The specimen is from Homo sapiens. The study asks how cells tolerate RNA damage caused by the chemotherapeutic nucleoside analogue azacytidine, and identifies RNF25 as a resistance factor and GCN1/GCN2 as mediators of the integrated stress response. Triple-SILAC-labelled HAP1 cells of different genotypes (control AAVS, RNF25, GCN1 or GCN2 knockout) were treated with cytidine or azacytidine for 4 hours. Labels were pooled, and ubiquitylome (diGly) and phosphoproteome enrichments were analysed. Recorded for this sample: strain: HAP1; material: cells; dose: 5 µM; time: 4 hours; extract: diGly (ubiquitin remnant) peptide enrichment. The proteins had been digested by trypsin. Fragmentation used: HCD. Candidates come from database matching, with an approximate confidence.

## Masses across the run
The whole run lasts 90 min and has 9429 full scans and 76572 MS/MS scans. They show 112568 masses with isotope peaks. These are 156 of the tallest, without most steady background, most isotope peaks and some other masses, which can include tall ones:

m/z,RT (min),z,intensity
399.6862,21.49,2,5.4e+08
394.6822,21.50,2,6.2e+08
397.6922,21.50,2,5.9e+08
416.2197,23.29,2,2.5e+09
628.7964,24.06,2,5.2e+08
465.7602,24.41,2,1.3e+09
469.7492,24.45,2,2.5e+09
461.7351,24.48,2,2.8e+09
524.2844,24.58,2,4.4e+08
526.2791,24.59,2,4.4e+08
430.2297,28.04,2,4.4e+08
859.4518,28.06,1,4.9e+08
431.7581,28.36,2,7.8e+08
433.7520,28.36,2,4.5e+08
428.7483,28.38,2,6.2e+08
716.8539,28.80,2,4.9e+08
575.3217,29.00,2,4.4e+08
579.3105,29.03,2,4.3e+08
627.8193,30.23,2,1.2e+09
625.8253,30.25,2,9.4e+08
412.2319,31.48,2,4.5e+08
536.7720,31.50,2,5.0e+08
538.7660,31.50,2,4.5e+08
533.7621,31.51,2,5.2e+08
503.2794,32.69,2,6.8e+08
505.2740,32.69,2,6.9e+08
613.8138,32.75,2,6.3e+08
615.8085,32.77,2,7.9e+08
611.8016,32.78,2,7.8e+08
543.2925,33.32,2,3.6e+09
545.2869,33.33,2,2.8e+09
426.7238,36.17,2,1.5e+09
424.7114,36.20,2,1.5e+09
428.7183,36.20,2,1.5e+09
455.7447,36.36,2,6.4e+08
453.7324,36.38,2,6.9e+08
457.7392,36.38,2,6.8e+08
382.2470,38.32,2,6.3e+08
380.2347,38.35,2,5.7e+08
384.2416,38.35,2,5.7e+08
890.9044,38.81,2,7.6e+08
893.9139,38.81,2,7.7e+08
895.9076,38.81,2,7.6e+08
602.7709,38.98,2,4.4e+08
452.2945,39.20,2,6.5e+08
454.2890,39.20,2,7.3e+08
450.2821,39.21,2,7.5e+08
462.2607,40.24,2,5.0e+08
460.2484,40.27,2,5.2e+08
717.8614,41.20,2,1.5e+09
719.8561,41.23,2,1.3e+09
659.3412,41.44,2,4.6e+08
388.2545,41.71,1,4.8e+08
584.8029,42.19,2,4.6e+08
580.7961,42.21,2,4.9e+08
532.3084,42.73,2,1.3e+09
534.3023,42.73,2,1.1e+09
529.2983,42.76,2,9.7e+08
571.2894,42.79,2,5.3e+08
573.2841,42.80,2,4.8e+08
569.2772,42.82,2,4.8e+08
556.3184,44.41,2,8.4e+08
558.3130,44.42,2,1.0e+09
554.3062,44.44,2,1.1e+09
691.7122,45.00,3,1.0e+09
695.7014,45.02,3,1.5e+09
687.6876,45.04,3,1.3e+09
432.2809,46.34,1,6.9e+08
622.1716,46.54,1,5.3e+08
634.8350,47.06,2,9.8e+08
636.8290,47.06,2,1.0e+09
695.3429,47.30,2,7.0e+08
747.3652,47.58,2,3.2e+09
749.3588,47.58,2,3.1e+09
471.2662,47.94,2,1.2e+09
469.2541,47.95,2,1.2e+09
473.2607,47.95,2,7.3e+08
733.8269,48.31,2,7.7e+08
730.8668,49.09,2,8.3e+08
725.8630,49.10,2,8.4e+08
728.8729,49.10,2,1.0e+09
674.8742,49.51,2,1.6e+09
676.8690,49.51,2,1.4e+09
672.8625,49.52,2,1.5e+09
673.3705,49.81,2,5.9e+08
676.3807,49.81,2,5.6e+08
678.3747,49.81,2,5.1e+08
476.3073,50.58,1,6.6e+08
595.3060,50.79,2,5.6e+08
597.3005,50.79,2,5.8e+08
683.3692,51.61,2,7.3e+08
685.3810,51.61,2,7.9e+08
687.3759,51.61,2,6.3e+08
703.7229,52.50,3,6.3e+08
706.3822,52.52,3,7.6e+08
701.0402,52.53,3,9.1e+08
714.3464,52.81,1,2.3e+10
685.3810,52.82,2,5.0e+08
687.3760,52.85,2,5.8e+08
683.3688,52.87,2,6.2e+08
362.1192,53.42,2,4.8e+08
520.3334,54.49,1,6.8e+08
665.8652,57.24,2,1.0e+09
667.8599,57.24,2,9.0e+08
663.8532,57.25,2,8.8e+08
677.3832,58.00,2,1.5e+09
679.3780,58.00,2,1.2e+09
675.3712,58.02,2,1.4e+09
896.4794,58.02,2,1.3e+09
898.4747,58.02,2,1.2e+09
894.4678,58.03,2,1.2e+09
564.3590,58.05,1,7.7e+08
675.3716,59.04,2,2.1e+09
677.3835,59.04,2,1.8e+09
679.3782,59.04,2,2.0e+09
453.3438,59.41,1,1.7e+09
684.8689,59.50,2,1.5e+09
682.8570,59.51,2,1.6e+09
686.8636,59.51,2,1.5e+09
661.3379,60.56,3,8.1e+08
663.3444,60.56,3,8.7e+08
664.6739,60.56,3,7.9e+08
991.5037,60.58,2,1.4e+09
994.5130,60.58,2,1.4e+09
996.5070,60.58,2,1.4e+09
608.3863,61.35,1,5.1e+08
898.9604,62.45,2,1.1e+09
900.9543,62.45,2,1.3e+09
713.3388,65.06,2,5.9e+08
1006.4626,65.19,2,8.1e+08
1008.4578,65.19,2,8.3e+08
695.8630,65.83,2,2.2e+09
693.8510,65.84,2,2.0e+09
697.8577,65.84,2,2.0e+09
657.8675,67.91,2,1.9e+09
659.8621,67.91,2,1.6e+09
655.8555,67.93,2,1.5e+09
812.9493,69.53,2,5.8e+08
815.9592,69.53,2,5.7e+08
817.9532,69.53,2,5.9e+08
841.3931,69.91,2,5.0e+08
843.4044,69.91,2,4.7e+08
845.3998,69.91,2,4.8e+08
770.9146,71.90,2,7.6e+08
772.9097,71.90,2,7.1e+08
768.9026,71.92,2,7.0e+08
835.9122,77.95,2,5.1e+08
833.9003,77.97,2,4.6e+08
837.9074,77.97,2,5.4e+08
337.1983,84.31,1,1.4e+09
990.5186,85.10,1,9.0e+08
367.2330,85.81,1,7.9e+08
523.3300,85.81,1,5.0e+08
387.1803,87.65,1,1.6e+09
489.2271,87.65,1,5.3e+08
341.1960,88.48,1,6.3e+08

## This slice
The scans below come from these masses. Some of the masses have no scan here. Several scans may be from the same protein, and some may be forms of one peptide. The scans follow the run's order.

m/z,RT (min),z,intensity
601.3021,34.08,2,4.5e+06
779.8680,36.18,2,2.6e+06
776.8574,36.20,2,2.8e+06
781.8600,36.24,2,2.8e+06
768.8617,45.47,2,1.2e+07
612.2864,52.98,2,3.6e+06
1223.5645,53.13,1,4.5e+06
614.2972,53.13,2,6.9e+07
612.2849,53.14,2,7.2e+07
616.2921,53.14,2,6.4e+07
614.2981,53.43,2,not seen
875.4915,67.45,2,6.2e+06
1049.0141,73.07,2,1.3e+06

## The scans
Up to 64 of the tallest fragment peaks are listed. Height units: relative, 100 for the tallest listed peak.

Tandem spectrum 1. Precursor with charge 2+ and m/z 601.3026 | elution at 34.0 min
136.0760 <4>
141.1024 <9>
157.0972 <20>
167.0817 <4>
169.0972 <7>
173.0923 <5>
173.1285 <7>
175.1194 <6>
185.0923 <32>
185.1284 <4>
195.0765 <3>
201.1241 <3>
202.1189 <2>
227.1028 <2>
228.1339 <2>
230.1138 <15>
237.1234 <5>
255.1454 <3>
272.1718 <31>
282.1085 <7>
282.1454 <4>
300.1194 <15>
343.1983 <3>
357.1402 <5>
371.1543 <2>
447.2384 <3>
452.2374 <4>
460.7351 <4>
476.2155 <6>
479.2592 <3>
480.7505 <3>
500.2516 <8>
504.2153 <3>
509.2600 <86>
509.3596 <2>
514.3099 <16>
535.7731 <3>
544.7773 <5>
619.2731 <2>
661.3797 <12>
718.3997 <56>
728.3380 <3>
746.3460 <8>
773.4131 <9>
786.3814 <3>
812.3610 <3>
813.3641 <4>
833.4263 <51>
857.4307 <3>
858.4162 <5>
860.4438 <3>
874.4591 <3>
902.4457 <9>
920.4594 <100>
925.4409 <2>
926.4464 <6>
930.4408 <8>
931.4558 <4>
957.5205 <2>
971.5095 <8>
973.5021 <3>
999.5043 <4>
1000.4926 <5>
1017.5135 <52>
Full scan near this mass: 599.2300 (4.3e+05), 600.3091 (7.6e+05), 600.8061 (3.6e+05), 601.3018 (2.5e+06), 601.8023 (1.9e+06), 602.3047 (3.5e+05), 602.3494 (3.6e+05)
Best hit: [+42.0106]-AAPSDGFK[+114.0429]PR (confidence 99%)
Matched peaks:
* 920.4594 = y7
* 509.2600 = y8²⁺
* 718.3997 = y5
* 1017.5135 = y8
* 833.4263 = y6
* 185.0923 = b2
* 272.1718 = y2
* 157.0972 = a2
* 514.3099 = y3
* 300.1194 = int. PSD
* 661.3797 = y4
* 902.4457 = y7-H2O
* 141.1024 = int. AP-CO
* 746.3460 = int. PSDGFK[+114.0429]
* 930.4408 = b8
* 500.2516 = y8-H2O²⁺
* 282.1085 = int. PSD-H2O
* 169.0972 = int. AP
* 175.1194 = y1
* 544.7773 = y9²⁺
* 1000.4926 = y8-NH3
* 357.1402 = int. PSDG
* 167.0817 = b2-H2O
* 999.5043 = y8-H2O
* 460.7351 = y7²⁺
* 282.1454 = b3
* 535.7731 = y9-H2O²⁺
* 447.2384 = int. GFK[+114.0429]
* 255.1454 = y2-NH3
* 371.1543 = int. APSD

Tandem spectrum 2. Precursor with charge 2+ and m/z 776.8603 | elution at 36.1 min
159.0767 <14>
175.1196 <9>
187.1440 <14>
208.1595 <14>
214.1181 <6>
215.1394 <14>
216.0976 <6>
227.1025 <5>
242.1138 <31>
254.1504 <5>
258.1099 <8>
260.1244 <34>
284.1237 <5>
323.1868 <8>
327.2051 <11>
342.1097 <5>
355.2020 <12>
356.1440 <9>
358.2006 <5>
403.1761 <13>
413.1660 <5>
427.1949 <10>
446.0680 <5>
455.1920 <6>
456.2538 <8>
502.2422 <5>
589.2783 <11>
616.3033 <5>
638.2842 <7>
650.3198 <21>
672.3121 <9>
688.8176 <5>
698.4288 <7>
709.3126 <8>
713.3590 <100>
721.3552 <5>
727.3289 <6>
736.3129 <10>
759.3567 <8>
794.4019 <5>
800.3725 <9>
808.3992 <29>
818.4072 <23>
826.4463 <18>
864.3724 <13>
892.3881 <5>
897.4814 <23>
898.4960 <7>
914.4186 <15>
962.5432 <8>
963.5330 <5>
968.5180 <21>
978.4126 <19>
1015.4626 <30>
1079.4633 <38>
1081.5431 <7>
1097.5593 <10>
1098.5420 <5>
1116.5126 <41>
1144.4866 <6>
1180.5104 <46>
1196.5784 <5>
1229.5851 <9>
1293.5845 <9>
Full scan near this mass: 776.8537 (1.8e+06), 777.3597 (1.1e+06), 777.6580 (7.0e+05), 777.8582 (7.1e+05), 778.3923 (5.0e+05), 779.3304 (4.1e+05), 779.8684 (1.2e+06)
Best hit: TGTLTTNQM[+15.9949]SVC[+125.0477]R (confidence 90%)
Matched peaks:
* 1180.5104 = y9
* 1116.5126 = y9-CH4SO
* 1079.4633 = y8
* 260.1244 = b3
* 242.1138 = b3-H2O
* 1015.4626 = y8-CH4SO
* 978.4126 = y7
* 914.4186 = y7-CH4SO
* 159.0767 = b2
* 864.3724 = y6
* 403.1761 = y2
* 355.2020 = b4-H2O
* 589.2783 = y4
* 736.3129 = y5
* 175.1196 = y1
* 800.3725 = b8-NH3
* 672.3121 = y5-CH4SO
* 1293.5845 = y10
* 688.8176 = y11-H2O²⁺
* 502.2422 = y3

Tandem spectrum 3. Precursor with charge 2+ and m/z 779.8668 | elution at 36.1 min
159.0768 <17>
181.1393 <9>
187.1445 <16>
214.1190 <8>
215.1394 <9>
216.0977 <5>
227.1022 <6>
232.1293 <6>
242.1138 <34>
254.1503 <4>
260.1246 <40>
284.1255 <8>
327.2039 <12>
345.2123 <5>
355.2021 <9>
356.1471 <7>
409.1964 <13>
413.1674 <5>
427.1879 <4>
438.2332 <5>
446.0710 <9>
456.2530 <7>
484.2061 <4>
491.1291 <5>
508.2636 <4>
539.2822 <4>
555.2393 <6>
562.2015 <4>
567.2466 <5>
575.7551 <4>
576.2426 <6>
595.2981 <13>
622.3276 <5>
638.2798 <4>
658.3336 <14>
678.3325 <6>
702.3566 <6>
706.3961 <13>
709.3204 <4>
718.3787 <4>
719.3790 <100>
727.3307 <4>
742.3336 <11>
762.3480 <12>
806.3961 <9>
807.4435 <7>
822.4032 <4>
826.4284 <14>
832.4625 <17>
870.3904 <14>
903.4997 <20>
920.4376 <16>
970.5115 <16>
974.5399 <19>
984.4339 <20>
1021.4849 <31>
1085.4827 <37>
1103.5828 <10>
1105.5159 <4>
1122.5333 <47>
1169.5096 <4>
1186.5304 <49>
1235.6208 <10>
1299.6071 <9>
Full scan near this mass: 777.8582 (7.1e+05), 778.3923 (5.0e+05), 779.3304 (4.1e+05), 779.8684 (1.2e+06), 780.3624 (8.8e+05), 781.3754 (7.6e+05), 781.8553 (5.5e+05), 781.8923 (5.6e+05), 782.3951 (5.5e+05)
Relative to scan 2, this peptide measures about 6.01 Da heavier. Shared peaks include scan 2's b2 and b3. Moved by the same mass: that scan's y2 to 409.1964, y3 to 508.2636, y4 to 595.2981, y5 to 742.3336, y6 to 870.3904.
Best hit: TGTLTTNQM[+15.9949]SVC[+125.0477]R[+6.0201] (confidence 90%)
Matched peaks:
* 1186.5304 = y9
* 1122.5333 = y9-CH4SO
* 260.1246 = b3
* 1085.4827 = y8
* 242.1138 = b3-H2O
* 1021.4849 = y8-CH4SO
* 984.4339 = y7
* 159.0768 = b2
* 920.4376 = y7-CH4SO
* 870.3904 = y6
* 595.2981 = y4
* 409.1964 = y2
* 742.3336 = y5
* 1235.6208 = y10-CH4SO
* 1299.6071 = y10
* 806.3961 = y6-CH4SO
* 181.1393 = y1
* 355.2021 = b4-H2O
* 678.3325 = y5-CH4SO
* 232.1293 = a3
* 484.2061 = y7-NH3²⁺
* 562.2015 = int. M[+15.9949]SVC[+125.0477]
* 1169.5096 = y9-NH3
* 427.1879 = y6-NH3²⁺
* 508.2636 = y3

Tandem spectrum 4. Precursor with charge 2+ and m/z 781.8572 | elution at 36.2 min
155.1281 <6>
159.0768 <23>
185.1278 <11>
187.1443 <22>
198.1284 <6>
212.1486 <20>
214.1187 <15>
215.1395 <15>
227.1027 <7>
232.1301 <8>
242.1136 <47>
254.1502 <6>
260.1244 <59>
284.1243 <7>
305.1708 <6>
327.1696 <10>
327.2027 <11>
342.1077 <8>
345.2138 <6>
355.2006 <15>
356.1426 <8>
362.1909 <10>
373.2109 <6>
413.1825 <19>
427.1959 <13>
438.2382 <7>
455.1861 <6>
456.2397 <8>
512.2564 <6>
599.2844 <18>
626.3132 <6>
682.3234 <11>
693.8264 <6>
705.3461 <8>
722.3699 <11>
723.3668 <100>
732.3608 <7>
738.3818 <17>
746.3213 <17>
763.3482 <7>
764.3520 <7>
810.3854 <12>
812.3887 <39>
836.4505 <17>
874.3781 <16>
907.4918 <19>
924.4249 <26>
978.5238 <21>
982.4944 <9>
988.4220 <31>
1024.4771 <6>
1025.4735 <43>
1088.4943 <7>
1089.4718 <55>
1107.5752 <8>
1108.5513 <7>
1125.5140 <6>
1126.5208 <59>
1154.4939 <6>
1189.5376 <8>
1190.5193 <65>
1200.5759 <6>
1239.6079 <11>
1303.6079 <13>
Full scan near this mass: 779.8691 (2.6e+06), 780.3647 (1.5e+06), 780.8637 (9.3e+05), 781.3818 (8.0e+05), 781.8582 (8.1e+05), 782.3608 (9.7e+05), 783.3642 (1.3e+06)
Against scan 2, this peptide measures about 9.99 Da heavier. Recurring here: that scan's b2 and b3. Shifted by that mass: scan 2's y4 to 599.2844, y5 to 746.3213, y6 to 874.3781, y7 to 988.4220, y8 to 1089.4718.
Best hit: TGTLTTNQM[+15.9949]SVC[+125.0477]R[+10.0083] (confidence 90%)
Matched peaks:
* 1190.5193 = y9
* 1126.5208 = y9-CH4SO
* 260.1244 = b3
* 1089.4718 = y8
* 242.1136 = b3-H2O
* 1025.4735 = y8-CH4SO
* 988.4220 = y7
* 924.4249 = y7-CH4SO
* 159.0768 = b2
* 413.1825 = y2
* 599.2844 = y4
* 746.3213 = y5
* 874.3781 = y6
* 355.2006 = b4-H2O
* 1303.6079 = y10
* 810.3854 = y6-CH4SO
* 682.3234 = y5-CH4SO
* 1239.6079 = y10-CH4SO
* 185.1278 = y1
* 232.1301 = a3
* 512.2564 = y3
* 373.2109 = b4
* 345.2138 = a4
* 693.8264 = y11-H2O²⁺

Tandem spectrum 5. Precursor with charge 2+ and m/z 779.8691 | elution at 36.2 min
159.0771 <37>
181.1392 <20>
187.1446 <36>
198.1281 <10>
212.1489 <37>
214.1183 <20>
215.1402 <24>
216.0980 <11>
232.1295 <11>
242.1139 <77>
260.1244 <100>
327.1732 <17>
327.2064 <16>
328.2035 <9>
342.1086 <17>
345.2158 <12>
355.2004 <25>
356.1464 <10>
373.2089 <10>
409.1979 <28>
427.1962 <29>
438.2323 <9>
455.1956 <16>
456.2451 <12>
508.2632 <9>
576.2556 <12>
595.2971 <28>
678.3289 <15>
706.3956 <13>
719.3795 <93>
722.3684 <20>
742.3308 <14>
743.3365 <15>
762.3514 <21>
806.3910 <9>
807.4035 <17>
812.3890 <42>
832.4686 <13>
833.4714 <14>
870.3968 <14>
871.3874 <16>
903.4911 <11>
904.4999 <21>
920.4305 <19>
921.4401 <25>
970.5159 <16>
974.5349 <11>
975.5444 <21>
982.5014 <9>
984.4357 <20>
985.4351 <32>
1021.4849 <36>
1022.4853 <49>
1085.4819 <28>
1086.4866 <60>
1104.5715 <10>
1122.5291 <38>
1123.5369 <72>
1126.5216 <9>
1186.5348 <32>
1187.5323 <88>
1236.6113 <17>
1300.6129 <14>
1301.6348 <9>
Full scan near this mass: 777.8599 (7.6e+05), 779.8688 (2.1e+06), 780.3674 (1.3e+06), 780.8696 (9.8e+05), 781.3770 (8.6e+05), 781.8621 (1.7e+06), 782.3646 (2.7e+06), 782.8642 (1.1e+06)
Same precursor as scan 3 and at about the same time. Shared peaks include that scan's y2, y3, y4, y5, y6, y7, y8 and y9.
Best hit: TGTLTTNQM[+15.9949]SVC[+125.0477]R[+6.0201] (confidence 90%)
Matched peaks:
* 260.1244 = b3
* 242.1139 = b3-H2O
* 1122.5291 = y9-CH4SO
* 159.0771 = b2
* 1021.4849 = y8-CH4SO
* 1186.5348 = y9
* 409.1979 = y2
* 1085.4819 = y8
* 595.2971 = y4
* 355.2004 = b4-H2O
* 984.4357 = y7
* 181.1392 = y1
* 920.4305 = y7-CH4SO
* 742.3308 = y5
* 870.3968 = y6
* 345.2158 = a4
* 456.2451 = b5-H2O
* 232.1295 = a3
* 373.2089 = b4
* 806.3910 = y6-CH4SO
* 508.2632 = y3

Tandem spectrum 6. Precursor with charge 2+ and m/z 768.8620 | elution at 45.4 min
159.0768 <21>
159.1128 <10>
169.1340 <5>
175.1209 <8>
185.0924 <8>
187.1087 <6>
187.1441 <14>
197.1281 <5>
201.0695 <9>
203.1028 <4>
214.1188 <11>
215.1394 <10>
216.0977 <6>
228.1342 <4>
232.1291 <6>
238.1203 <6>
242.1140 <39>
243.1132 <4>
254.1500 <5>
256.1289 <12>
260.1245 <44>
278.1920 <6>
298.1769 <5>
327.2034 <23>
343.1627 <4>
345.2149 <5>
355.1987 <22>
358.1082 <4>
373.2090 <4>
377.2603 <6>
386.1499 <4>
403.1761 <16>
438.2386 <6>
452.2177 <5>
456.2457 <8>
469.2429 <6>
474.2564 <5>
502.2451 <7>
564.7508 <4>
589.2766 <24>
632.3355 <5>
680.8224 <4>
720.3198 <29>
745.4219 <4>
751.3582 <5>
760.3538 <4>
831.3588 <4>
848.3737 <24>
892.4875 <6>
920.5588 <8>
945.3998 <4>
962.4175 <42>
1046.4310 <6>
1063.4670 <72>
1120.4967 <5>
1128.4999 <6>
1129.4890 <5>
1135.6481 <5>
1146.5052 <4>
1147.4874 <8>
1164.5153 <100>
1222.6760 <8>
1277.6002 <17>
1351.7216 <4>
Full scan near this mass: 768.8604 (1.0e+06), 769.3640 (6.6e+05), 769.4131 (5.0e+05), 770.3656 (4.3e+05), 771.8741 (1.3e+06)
Compared with scan 2, this peptide measures about 16.00 Da lighter. Shared peaks include that scan's b2, b3, y1, y2, y3 and y4. Moved by the same mass: that scan's y5 to 720.3198, y6 to 848.3737, y7 to 962.4175, y8 to 1063.4670, y9 to 1164.5153.
Best hit: TGTLTTNQMSVC[+125.0477]R (confidence 90%)
Matched peaks:
* 1164.5153 = y9
* 1063.4670 = y8
* 260.1245 = b3
* 962.4175 = y7
* 242.1140 = b3-H2O
* 720.3198 = y5
* 589.2766 = y4
* 848.3737 = y6
* 355.1987 = b4-H2O
* 159.0768 = b2
* 1277.6002 = y10
* 403.1761 = y2
* 187.1441 = int. TL-CO
* 159.1128 = int. SV-CO
* 215.1394 = int. TL
* 185.0924 = int. TT-H2O
* 1147.4874 = y9-NH3
* 175.1209 = y1
* 456.2457 = b5-H2O
* 502.2451 = y3
* 232.1291 = a3
* 187.1087 = int. SV
* 216.0977 = int. TN
* 197.1281 = int. TL-H2O
* 345.2149 = a4
* 474.2564 = b5
* 373.2090 = b4
* 945.3998 = y7-NH3
* 386.1499 = y2-NH3
* 1146.5052 = y9-H2O
* 203.1028 = int. TT
* 760.3538 = parent-NH3²⁺
* 680.8224 = y11-H2O²⁺

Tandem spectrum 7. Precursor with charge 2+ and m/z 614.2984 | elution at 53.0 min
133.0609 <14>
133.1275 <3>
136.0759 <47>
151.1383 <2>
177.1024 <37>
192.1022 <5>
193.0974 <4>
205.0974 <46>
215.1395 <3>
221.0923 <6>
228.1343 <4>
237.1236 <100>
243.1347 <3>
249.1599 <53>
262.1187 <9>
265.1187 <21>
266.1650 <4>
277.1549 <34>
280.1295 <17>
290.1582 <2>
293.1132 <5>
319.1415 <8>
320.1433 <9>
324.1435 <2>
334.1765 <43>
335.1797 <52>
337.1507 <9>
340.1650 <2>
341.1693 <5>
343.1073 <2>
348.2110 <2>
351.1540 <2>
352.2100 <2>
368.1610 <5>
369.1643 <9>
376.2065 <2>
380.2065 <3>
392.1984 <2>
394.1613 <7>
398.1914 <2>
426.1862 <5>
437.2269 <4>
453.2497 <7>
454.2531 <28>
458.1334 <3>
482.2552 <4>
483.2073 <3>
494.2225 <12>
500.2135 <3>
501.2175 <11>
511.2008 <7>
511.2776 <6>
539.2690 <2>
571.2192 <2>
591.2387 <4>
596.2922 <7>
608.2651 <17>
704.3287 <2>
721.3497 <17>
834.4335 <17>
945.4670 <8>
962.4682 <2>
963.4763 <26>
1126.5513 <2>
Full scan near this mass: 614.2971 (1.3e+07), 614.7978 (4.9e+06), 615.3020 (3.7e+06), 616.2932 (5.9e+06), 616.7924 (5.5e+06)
Best hit: TYELLNC[+125.0477]DK[+4.0251] (confidence 90%)
Matched peaks:
* 237.1236 = a2
* 136.0759 = immonium Y
* 963.4763 = y7
* 265.1187 = b2
* 608.2651 = y4
* 721.3497 = y5
* 834.4335 = y6
* 494.2225 = y3
* 945.4670 = y7-H2O
* 394.1613 = b3
* 266.1650 = y2
* 591.2387 = y4-NH3
* 458.1334 = int. NC[+125.0477]D
* 133.1275 = y1-H2O
* 151.1383 = y1
* 571.2192 = int. LNC[+125.0477]D
* 704.3287 = y5-NH3

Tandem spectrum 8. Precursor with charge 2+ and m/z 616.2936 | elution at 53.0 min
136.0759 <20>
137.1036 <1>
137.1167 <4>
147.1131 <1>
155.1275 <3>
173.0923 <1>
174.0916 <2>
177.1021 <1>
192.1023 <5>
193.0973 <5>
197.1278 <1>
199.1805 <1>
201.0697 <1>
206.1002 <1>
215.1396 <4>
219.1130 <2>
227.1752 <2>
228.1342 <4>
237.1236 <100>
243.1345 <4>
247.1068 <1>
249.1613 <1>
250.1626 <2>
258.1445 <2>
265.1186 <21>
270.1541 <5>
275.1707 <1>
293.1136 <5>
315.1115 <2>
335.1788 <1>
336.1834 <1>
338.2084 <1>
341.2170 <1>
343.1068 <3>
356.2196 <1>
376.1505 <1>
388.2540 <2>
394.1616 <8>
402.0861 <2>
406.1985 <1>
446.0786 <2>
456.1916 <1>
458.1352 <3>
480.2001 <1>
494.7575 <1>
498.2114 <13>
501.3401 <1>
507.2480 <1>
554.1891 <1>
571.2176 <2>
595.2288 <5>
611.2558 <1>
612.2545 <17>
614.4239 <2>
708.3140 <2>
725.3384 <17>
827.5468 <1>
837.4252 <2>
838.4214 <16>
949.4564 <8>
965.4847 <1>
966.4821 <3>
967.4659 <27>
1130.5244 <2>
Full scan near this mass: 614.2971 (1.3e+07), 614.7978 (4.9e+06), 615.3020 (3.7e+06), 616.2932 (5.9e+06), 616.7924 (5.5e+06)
Against scan 7, the neutral mass is about 3.99 Da heavier. Recurring here: scan 7's b2 and b3. Shifted by that mass: scan 7's y1 to 155.1275, y2 to 270.1541, y3 to 498.2114, y4 to 612.2545, y5 to 725.3384.
Best hit: TYELLNC[+125.0477]DK[+8.0142] (confidence 90%)
Matched peaks:
* 237.1236 = a2
* 967.4659 = y7
* 265.1186 = b2
* 136.0759 = immonium Y
* 612.2545 = y4
* 725.3384 = y5
* 838.4214 = y6
* 498.2114 = y3
* 394.1616 = b3
* 949.4564 = y7-H2O
* 595.2288 = y4-NH3
* 293.1136 = int. YE
* 270.1541 = y2
* 243.1345 = int. EL
* 228.1342 = int. LN
* 137.1167 = y1-H2O
* 215.1396 = int. EL-CO
* 155.1275 = y1
* 458.1352 = int. NC[+125.0477]D
* 343.1068 = int. NC[+125.0477]
* 1130.5244 = y8
* 708.3140 = y5-NH3
* 315.1115 = int. NC[+125.0477]-CO
* 571.2176 = int. LNC[+125.0477]D
* 227.1752 = int. LL
* 199.1805 = int. LL-CO
* 341.2170 = int. LLN
* 247.1068 = b2-H2O
* 480.2001 = y3-H2O
* 376.1505 = b3-H2O
* 507.2480 = b4
* 406.1985 = int. YEL
* 356.2196 = int. ELL
* 338.2084 = int. ELL-H2O
* 456.1916 = int. LNC[+125.0477]

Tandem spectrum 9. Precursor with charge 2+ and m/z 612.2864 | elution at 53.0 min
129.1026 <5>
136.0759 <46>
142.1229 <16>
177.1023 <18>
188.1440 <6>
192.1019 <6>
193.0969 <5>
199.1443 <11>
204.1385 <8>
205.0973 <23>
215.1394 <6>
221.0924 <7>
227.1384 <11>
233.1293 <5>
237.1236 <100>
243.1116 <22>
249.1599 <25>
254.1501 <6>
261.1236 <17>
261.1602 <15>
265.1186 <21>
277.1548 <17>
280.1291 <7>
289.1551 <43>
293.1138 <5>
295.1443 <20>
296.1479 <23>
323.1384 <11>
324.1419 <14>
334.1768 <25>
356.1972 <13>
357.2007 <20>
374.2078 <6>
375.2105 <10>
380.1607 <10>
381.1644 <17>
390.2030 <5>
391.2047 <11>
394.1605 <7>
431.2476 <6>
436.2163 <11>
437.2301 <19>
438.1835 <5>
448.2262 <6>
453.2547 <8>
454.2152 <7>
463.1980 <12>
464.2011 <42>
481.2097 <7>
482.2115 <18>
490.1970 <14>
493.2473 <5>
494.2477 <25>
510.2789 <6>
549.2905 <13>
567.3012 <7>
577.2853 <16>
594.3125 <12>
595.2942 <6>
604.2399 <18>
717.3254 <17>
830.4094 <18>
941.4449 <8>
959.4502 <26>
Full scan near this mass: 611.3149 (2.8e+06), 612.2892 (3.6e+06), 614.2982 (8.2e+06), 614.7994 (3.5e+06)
Compared with scan 7, this peptide measures about 4.02 Da lighter. The peaks in common include scan 7's b2 and b3. Moved by the same mass: scan 7's y3 to 490.1970, y4 to 604.2399, y5 to 717.3254, y6 to 830.4094, y7 to 959.4502.
Best hit: TYELLNC[+125.0477]DK (confidence 90%)
Matched peaks:
* 237.1236 = a2
* 136.0759 = immonium Y
* 959.4502 = y7
* 265.1186 = b2
* 604.2399 = y4
* 830.4094 = y6
* 717.3254 = y5
* 490.1970 = y3
* 941.4449 = y7-H2O
* 394.1605 = b3
* 129.1026 = y1-H2O

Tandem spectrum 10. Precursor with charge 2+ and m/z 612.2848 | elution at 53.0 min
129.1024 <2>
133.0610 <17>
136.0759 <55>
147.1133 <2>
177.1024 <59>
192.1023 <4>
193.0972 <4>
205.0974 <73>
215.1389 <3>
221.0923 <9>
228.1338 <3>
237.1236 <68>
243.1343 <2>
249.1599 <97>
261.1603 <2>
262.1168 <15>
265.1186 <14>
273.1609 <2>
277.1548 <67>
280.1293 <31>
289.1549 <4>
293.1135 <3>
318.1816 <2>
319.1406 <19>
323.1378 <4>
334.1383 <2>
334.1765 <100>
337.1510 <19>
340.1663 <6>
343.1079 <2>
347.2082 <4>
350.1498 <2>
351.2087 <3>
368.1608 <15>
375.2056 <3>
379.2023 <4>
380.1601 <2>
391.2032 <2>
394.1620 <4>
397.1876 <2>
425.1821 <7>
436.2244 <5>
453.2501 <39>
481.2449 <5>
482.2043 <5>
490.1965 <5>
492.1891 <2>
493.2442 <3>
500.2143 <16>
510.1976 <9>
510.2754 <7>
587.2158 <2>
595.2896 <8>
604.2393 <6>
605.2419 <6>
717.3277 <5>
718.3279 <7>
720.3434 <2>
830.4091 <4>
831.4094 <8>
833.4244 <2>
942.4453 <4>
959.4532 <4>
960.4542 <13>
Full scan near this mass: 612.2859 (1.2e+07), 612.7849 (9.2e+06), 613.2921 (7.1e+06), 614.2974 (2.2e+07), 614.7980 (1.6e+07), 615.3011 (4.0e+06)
The same precursor as scan 9 and at about the same time. Shared peaks include scan 9's b2, b3, y3, y4, y5, y6 and y7.
Best hit: TYELLNC[+125.0477]DK (confidence 90%)
Matched peaks:
* 237.1236 = a2
* 136.0759 = immonium Y
* 265.1186 = b2
* 604.2393 = y4
* 717.3277 = y5
* 490.1965 = y3
* 394.1620 = b3
* 830.4091 = y6
* 959.4532 = y7
* 587.2158 = y4-NH3
* 147.1133 = y1
* 129.1024 = y1-H2O

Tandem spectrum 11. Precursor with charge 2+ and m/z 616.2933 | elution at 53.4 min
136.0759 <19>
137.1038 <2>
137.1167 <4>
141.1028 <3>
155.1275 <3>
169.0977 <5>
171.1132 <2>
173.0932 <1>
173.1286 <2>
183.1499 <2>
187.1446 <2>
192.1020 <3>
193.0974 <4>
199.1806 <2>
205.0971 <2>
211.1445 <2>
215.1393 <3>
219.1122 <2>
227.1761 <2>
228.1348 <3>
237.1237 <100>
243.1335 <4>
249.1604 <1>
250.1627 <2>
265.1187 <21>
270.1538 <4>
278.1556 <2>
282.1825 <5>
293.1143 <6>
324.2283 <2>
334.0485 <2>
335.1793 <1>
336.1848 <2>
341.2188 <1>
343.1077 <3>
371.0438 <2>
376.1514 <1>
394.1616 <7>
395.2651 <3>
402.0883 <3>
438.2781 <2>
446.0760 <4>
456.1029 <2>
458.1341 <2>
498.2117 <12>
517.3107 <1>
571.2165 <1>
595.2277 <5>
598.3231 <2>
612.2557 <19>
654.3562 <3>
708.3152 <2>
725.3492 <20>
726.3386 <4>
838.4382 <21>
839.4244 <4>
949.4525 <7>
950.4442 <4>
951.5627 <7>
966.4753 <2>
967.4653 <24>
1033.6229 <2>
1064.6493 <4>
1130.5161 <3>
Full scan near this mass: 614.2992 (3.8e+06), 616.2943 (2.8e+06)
Same precursor as scan 8 and at about the same time. The peaks in common include scan 8's b2, b3, y1, y2, y3, y4 and y7.
Best hit: TYELLNC[+125.0477]DK[+8.0142] (confidence 90%)
Matched peaks:
* 237.1237 = a2
* 967.4653 = y7
* 265.1187 = b2
* 612.2557 = y4
* 136.0759 = immonium Y
* 498.2117 = y3
* 394.1616 = b3
* 949.4525 = y7-H2O
* 293.1143 = int. YE
* 595.2277 = y4-NH3
* 243.1335 = int. EL
* 950.4442 = y7-NH3
* 270.1538 = y2
* 137.1167 = y1-H2O
* 215.1393 = int. EL-CO
* 155.1275 = y1
* 343.1077 = int. NC[+125.0477]
* 228.1348 = int. LN
* 199.1806 = int. LL-CO
* 708.3152 = y5-NH3
* 458.1341 = int. NC[+125.0477]D
* 227.1761 = int. LL
* 571.2165 = int. LNC[+125.0477]D
* 376.1514 = b3-H2O
* 341.2188 = int. LLN

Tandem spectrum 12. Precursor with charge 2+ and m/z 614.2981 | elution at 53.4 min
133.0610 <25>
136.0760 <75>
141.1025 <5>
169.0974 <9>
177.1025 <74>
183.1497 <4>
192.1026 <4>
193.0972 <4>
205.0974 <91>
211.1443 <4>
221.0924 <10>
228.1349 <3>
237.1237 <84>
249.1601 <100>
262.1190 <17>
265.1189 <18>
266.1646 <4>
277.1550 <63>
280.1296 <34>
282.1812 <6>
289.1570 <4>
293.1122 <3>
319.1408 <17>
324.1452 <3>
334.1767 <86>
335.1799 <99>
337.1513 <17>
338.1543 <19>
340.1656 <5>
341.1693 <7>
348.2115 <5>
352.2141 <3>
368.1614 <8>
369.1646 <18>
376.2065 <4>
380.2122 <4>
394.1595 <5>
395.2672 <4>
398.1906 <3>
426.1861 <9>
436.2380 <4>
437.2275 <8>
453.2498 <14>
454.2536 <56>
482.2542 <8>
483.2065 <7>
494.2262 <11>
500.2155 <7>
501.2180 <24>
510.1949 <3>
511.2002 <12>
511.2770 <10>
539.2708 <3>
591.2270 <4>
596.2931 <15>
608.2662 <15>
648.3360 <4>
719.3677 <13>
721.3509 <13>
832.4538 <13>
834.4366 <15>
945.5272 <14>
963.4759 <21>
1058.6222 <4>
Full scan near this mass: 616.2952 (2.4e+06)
The same precursor as scan 7 and at about the same time. Shared peaks include that scan's b2, b3, y2, y3, y4, y5, y6 and y7.
Best hit: TYELLNC[+125.0477]DK[+4.0251] (confidence 80%)
Matched peaks:
* 237.1237 = a2
* 136.0760 = immonium Y
* 963.4759 = y7
* 265.1189 = b2
* 608.2662 = y4
* 834.4366 = y6
* 721.3509 = y5
* 494.2262 = y3
* 394.1595 = b3
* 266.1646 = y2

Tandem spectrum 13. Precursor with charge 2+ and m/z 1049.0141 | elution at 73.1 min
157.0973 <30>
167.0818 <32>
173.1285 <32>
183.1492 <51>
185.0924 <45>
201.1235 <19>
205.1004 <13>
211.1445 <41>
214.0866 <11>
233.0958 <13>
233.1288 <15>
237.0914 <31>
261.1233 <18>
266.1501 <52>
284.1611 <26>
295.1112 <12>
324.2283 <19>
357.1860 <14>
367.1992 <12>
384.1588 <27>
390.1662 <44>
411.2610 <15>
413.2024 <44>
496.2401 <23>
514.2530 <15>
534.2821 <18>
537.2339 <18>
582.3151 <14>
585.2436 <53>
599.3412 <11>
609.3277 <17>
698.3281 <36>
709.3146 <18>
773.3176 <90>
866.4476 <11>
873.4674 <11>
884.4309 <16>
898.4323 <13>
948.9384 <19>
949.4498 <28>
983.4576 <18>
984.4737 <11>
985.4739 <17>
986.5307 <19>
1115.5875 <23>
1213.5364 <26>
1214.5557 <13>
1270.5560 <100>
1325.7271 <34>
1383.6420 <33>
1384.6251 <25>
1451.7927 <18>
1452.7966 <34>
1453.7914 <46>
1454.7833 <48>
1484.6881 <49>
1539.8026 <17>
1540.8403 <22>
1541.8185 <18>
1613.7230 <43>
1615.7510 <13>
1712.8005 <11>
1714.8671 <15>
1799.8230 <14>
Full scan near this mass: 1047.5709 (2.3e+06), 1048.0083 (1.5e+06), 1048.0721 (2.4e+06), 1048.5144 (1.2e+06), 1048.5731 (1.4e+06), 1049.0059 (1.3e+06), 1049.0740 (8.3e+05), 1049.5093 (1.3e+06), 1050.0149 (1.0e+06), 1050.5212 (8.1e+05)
Best hit: SLPSVETLGC[+125.0477]TSVIC[+125.0477]SDK[+8.0142] (confidence 90%)
Matched peaks:
* 1270.5560 = y10
* 585.2436 = y4
* 266.1501 = int. PSV-H2O
* 1484.6881 = y12
* 413.2024 = int. PSVE
* 1613.7230 = y13
* 698.3281 = y5
* 1383.6420 = y11
* 173.1285 = a2
* 284.1611 = int. PSV
* 1213.5364 = y9
* 948.9384 = y16²⁺
* 201.1235 = b2
* 985.4739 = y8
* 884.4309 = y7
* 514.2530 = int. PSVET
* 357.1860 = y3
* 1799.8230 = y15
* 367.1992 = b4-H2O
* 1712.8005 = y14

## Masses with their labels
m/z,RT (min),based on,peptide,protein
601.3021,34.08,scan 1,[+42.0106]-AAPSDGFK[+114.0429]PR,EMG1
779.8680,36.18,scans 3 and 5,TGTLTTNQM[+15.9949]SVC[+125.0477]R[+6.0201],ATP2A2 (or a close relative)
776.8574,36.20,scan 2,TGTLTTNQM[+15.9949]SVC[+125.0477]R,ATP2A2 (or a close relative)
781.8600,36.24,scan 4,TGTLTTNQM[+15.9949]SVC[+125.0477]R[+10.0083],ATP2A2 (or a close relative)
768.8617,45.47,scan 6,TGTLTTNQMSVC[+125.0477]R,ATP2A2 (or a close relative)
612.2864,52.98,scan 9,TYELLNC[+125.0477]DK,EMG1
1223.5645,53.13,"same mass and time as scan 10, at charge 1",TYELLNC[+125.0477]DK,EMG1
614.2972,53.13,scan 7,TYELLNC[+125.0477]DK[+4.0251],EMG1
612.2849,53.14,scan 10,TYELLNC[+125.0477]DK,EMG1
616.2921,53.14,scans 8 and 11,TYELLNC[+125.0477]DK[+8.0142],EMG1
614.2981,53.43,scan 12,TYELLNC[+125.0477]DK[+4.0251] (uncertain),"EMG1, if the peptide is right"
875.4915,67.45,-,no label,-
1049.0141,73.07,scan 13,SLPSVETLGC[+125.0477]TSVIC[+125.0477]SDK[+8.0142],ATP2A2 (or a close relative)

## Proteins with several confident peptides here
- Scans 1, 7, 8, 9, 10 and 11: 2 peptides of Ribosomal RNA small subunit methyltransferase NEP1 (EMG1, Q92979). These scans cover residues 2-11 and 60-68 of its 244 residues. Scan 12 may belong here too.
- Scans 2, 3, 4, 5, 6 and 13: 2 peptides of Sarcoplasmic/endoplasmic reticulum calcium ATPase 2 (ATP2A2, P16615). These scans cover residues 335-365 of its 1042 residues. Each could also come from a close relative.